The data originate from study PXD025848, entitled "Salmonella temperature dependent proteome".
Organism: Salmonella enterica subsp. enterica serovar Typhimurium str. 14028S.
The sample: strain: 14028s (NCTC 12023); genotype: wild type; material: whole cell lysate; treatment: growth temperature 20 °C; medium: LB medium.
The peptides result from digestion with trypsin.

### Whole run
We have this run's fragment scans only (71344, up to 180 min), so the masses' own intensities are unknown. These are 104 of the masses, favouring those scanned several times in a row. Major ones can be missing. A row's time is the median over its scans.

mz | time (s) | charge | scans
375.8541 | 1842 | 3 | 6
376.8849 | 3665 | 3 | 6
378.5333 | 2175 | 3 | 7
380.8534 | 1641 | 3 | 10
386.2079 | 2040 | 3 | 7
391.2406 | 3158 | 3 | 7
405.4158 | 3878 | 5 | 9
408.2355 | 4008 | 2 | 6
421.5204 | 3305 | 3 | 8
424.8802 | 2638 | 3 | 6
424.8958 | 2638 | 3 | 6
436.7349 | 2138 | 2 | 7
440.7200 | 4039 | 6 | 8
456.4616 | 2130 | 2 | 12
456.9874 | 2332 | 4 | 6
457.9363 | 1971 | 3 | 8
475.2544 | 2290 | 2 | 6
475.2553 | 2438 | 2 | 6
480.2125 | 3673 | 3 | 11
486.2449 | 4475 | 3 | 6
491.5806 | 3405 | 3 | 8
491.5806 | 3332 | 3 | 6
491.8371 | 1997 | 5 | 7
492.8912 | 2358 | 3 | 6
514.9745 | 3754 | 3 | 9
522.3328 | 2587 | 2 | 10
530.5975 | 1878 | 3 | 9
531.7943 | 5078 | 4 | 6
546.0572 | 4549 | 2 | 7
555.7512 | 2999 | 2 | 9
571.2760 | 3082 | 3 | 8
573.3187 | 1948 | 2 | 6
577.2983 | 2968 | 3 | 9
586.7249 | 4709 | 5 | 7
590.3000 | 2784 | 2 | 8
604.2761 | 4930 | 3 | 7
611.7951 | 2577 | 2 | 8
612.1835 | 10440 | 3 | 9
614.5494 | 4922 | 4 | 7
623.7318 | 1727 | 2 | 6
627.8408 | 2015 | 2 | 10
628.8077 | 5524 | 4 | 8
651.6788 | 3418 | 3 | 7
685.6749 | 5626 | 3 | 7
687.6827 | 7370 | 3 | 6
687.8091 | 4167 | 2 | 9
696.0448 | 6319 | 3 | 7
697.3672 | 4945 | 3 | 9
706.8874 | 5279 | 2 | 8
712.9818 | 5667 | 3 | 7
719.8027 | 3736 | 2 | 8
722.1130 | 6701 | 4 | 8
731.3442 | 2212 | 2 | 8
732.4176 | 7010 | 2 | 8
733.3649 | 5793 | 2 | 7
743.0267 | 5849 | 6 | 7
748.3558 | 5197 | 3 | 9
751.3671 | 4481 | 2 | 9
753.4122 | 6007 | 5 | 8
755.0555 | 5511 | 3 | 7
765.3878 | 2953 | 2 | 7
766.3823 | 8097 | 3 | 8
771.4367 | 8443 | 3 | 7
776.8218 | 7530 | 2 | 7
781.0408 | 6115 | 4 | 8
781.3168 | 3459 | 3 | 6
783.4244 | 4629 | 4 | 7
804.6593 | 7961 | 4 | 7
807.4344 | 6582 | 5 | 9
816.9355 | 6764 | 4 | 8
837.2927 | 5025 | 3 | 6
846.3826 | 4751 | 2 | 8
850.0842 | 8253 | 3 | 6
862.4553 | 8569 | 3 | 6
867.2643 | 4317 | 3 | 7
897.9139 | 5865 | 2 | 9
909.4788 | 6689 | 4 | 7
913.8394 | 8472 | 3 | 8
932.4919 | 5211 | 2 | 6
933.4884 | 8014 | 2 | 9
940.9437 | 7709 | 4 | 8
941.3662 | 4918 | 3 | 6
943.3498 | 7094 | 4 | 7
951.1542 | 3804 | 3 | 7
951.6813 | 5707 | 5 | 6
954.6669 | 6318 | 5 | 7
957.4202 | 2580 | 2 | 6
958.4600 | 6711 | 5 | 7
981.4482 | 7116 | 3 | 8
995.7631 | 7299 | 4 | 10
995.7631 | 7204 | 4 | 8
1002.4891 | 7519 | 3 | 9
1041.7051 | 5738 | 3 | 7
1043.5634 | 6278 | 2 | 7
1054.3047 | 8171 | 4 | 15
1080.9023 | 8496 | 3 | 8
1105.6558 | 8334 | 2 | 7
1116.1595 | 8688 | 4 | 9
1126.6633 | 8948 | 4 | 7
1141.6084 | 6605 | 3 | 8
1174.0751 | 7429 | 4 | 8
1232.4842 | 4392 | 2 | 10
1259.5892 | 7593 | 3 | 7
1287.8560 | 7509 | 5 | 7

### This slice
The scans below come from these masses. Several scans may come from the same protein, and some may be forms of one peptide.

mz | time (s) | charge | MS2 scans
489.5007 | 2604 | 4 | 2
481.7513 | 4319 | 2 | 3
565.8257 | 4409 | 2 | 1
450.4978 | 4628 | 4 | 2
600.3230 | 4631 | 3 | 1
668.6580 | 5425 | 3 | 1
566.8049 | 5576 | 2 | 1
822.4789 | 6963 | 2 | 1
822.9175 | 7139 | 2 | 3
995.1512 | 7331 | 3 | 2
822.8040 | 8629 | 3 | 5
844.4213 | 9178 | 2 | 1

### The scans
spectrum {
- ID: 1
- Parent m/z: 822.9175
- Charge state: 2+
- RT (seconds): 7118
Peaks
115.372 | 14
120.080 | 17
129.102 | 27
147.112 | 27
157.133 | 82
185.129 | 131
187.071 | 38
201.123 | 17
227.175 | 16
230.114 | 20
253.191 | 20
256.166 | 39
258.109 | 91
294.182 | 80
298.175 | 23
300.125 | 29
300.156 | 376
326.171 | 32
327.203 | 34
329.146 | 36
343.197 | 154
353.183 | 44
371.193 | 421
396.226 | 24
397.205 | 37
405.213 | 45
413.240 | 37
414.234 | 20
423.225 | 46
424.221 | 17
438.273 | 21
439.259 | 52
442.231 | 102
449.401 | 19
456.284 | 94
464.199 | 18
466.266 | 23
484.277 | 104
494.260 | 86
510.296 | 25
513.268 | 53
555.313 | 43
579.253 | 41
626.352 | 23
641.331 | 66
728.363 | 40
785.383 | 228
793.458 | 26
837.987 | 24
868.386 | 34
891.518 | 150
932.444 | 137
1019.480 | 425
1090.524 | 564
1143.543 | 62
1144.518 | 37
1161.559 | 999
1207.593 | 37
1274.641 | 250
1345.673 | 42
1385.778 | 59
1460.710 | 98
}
Ions assigned: y(11) (1161.559) | y(10) (1090.524) | y(9) (1019.480) | b(4) (371.193) | b(3) (300.156) | y(12) (1274.641) | y(7) (785.383) | a(4) (343.197) | y(8) (932.444) | b(2) (185.129) | b(5) (484.277) | y(14) (1460.710) | a(5) (456.284) | internal-ADA (258.109) | y(4) (494.260) | a(2) (157.133) | y(2) (294.182) | y(5) (641.331) | y(11)-H2O (1143.543) | y(3) (423.225) | y(3)-H2O (405.213) | b(4)-H2O (353.183) | b(6) (555.313) | y(13) (1345.673) | y(6) (728.363) | internal-AIA (256.166) | internal-AD (187.071) | internal-AIAA (327.203) | y(1) (147.112) | y(1)-H2O (129.102) | b(7) (626.352) | b(5)-H2O (466.266) | internal-AAS (230.114) | immonium F (120.080)
Best match: LADAIAASFGSFAEFK
Confidence: firm, 99%
Other contenders: none in contention

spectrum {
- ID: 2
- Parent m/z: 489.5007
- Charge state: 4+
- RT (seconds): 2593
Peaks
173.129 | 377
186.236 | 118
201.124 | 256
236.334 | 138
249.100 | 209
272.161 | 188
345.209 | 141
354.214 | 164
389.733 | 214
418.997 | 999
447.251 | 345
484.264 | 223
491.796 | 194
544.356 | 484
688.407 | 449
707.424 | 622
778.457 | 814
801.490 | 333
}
Ions assigned: y(4) (544.356) | y(6) (688.407) | y(7) (801.490) | y(9)-NH3++ (491.796)
Best match: AADSC(+57.02)HVSQPTLSGQIRK
Confidence: tentative, 60%
Other contenders: none in contention

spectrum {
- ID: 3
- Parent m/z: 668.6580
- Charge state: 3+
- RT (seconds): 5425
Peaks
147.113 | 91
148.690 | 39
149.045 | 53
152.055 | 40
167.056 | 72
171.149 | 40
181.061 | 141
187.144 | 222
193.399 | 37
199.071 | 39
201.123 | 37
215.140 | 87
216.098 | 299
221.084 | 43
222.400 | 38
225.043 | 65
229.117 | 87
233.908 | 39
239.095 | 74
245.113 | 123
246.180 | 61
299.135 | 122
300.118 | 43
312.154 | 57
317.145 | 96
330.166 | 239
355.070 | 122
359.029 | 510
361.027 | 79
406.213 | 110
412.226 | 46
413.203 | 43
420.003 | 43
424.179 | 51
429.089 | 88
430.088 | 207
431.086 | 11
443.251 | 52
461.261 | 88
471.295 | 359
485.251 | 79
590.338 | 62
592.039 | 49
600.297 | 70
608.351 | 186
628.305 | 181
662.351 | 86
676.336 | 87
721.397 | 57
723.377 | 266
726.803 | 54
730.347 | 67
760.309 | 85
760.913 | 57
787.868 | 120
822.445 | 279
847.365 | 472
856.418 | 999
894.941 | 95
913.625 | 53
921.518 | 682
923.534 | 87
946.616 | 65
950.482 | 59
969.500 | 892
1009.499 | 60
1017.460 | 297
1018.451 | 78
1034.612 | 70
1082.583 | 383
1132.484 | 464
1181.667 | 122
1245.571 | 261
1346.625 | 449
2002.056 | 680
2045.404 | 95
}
Ions assigned: b(9)-H2O (969.500) | y(7) (847.365) | y(10) (1132.484) | y(12) (1346.625) | b(2) (216.098) | y(9) (1017.460) | y(11) (1245.571) | internal-TID (330.166) | b(3)-H2O (299.135) | y(14)++ (787.868) | y(3) (406.213) | b(3) (317.145) | y(16)++ (894.941) | y(1) (147.113) | y(6) (760.309) | y(5) (600.297) | y(13)++ (730.347) | y(2) (246.180) | internal-TID-H2O (312.154) | internal-TIDL (443.251) | y(7)++ (424.179) | b(4)-H2O (412.226) | b(4)-NH3 (413.203) | b(3)-NH3 (300.118) | b(2)-NH3 (199.071)
Best match: SQTIDLTLDGLSC(+57.02)GHC(+57.02)VK
Confidence: firm, 99%
Other contenders: none in contention
Apparently also in the isolation window: RQLDDLDLIVVDHPQVK (3+, m/z 668.37): y(4) (471.295) | y(5) (608.351) | b(5) (628.305) | y(6) (723.377) | y(7) (822.445) | b(7) (856.418) | y(8) (921.518) | b(9) (1082.583)

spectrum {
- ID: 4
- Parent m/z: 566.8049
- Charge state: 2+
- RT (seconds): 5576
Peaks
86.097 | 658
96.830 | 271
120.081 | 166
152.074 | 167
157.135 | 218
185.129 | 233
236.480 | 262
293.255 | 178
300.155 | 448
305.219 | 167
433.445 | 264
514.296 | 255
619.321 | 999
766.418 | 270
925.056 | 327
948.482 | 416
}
Ions assigned: y(5) (619.321) | immonium L/I (86.097) | b(3) (300.155) | y(8) (948.482) | b(2) (185.129) | a(2) (157.135) | immonium F (120.081)
Best match: ALDLTPAEFR
Confidence: good, 90%
Other contenders: none in contention

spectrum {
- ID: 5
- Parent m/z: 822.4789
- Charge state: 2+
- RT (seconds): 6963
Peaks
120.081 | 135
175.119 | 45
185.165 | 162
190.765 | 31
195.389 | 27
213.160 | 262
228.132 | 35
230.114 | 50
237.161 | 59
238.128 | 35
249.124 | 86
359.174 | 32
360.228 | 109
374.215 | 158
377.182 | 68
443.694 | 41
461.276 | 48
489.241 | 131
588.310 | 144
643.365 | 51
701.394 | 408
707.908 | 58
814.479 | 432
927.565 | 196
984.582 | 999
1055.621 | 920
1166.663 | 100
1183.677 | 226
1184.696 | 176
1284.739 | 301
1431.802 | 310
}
Ions assigned: y(9) (984.582) | y(10) (1055.621) | y(7) (814.479) | y(6) (701.394) | y(13) (1431.802) | y(12) (1284.739) | b(2) (213.160) | y(11) (1183.677) | y(8) (927.565) | a(2) (185.165) | y(3) (374.215) | y(5) (588.310) | immonium F (120.081) | y(4) (489.241) | b(3) (360.228) | y(11)-NH3 (1166.663) | internal-FT (249.124) | internal-FTQ (377.182) | internal-TQ (230.114) | b(4) (461.276) | y(1) (175.119) | internal-FTQ-H2O (359.174)
Best match: VLFTQAGLLLVDQAR
Confidence: firm, 99%
Other contenders: none in contention

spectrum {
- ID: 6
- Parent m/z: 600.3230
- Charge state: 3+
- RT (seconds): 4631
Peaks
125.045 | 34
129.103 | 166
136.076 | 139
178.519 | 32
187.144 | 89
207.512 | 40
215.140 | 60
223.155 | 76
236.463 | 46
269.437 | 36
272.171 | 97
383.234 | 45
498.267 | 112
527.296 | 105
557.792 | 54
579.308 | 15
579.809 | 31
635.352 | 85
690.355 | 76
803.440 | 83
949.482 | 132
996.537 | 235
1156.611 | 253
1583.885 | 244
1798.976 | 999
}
Ions assigned: y(8) (996.537) | immonium Y (136.076) | y(4) (498.267) | b(5) (527.296) | y(2) (272.171) | b(7) (803.440) | b(6) (690.355)
Best match: RDGVVYLPC(+57.02)IKPEPR
Confidence: good, 90%
Other contenders: none in contention

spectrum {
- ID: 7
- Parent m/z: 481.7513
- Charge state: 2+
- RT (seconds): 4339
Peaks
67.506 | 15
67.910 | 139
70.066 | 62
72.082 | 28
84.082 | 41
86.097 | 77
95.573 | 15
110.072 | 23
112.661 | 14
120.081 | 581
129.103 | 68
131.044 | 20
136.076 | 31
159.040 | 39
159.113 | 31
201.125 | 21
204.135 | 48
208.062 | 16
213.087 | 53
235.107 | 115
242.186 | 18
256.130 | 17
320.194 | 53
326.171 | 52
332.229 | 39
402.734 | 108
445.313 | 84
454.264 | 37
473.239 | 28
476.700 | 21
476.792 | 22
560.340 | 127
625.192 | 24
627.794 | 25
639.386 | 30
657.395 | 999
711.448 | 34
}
Ions assigned: -
Best match: no confident match

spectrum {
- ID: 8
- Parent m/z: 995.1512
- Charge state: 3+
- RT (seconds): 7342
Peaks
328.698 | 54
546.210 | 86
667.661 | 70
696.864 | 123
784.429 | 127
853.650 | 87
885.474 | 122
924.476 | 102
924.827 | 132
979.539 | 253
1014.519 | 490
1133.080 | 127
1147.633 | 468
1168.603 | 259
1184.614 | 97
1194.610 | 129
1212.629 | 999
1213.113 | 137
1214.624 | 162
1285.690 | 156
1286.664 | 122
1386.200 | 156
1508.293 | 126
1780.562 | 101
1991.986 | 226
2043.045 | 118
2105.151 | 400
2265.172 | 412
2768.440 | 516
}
Ions assigned: -
Best match: not identified
Seems to contain ions of: LAGTERGVTEPTPTFSAC(+57.02)FGAAFLTLHPTQYAEVLVK (4+, m/z 995.76): b(8) (784.429) | b(9) (885.474) | b(10) (1014.519) | y(10) (1147.633) | b(12) (1212.629) | y(19) (2105.151) | y(20) (2265.172)

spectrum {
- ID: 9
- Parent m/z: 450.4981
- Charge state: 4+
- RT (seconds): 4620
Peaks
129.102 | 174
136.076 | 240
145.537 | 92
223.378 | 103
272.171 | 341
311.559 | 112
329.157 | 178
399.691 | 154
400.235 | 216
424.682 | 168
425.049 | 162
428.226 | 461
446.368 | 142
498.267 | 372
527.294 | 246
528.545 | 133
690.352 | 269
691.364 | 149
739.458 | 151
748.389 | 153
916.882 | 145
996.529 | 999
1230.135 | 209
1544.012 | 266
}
Same neutral mass as scan 6, in a different charge state and at about the same time. Shared peaks include scan 6's b(5), b(6), y(2), y(4) and y(8).
Ions assigned: y(8) (996.529) | b(4) (428.226) | y(4) (498.267) | y(2) (272.171) | b(6) (690.352) | b(5) (527.294) | immonium Y (136.076) | b(3) (329.157) | b(12)-NH3++ (691.364)
Best match: RDGVVYLPC(+57.02)IKPEPR
Confidence: firm, 99%
Other contenders: none in contention

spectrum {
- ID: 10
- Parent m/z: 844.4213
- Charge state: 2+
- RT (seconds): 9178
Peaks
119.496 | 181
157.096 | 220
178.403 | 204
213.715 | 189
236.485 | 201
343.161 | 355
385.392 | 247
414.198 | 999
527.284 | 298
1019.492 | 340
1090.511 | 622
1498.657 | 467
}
Ions assigned: b(4) (414.198) | y(10) (1090.511) | b(3) (343.161) | y(9) (1019.492) | b(5) (527.284) | b(1) (157.096)
Best match: (+43.01)-LADAIAASFGSFAEFK
Confidence: tentative, 40%
Other contenders: none in contention

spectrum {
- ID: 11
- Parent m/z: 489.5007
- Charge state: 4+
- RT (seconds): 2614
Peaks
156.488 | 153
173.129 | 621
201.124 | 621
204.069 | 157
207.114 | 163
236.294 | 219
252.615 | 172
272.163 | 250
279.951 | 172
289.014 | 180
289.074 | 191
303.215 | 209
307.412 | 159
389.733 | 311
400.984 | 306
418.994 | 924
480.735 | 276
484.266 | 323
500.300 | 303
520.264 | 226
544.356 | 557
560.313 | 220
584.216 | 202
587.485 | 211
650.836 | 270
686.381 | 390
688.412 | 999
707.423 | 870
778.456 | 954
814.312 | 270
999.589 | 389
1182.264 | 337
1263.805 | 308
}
Ions assigned: y(6) (688.412) | y(4) (544.356) | y(9) (999.589) | y(13)+++ (484.266) | y(9)++ (500.300) | y(2) (303.215)
Best match: AADSC(+57.02)HVSQPTLSGQIRK
Confidence: good, 90%
Other contenders: none in contention

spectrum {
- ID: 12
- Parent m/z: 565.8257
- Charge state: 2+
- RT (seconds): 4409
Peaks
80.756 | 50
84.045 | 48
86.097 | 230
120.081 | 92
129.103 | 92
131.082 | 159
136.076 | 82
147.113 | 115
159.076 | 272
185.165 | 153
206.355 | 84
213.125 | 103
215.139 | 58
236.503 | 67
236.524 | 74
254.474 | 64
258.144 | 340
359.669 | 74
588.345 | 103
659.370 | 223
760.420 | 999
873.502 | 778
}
Ions assigned: y(7) (760.420) | y(8) (873.502) | b(3) (258.144) | b(2) (159.076) | immonium L/I (86.097) | y(6) (659.370) | a(2) (131.082) | y(1) (147.113) | y(1)-H2O (129.103) | internal-LT (215.139) | immonium E-H2O (84.045)
Best match: SAVLTAEQALK
Confidence: firm, 99%
Other contenders: none in contention

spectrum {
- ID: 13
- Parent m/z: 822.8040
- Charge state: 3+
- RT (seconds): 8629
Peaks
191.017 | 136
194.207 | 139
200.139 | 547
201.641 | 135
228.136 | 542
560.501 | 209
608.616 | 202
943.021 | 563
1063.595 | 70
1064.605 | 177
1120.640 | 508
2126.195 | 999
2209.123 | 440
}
Ions assigned: y(21) (2126.195) | y(18)++ (943.021) | a(2) (200.139) | b(2) (228.136) | y(4)++ (201.641) | y(21)++ (1063.595)
Best match: INLGIAQADVTAIDDAIKNKIAAK
Confidence: tentative, 60%
Other contenders: none in contention

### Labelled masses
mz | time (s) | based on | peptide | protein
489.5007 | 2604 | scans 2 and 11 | AADSC(+57.02)HVSQPTLSGQIRK | oxyR
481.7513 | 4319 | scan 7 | unassigned | -
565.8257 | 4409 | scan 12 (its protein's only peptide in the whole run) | SAVLTAEQALK | yigI (rests on one peptide)
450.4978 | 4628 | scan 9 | RDGVVYLPC(+57.02)IKPEPR | oxyR
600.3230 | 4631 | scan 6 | RDGVVYLPC(+57.02)IKPEPR | oxyR
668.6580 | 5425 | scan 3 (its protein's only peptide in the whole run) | SQTIDLTLDGLSC(+57.02)GHC(+57.02)VK | copA (rests on one peptide)
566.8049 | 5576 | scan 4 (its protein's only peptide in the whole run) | ALDLTPAEFR | baeR (rests on one peptide)
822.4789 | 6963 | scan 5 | VLFTQAGLLLVDQAR | oxyR
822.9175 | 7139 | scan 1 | LADAIAASFGSFAEFK | sodB
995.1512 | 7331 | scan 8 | unassigned | -
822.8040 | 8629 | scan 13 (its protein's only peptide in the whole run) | INLGIAQADVTAIDDAIKNKIAAK (uncertain) | sifB, if the peptide is right (rests on one peptide)
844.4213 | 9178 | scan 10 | (+43.01)-LADAIAASFGSFAEFK (only a guess) | sodB, if the peptide is right

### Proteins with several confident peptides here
- Scans 5, 6, 9 and 11: 3 peptides of Morphology and auto-aggregation control protein (oxyR, A0A0F6B9W3). These scans cover residues 21-38, 55-69 and 251-265 of its 305 residues. Scan 2 may belong here too.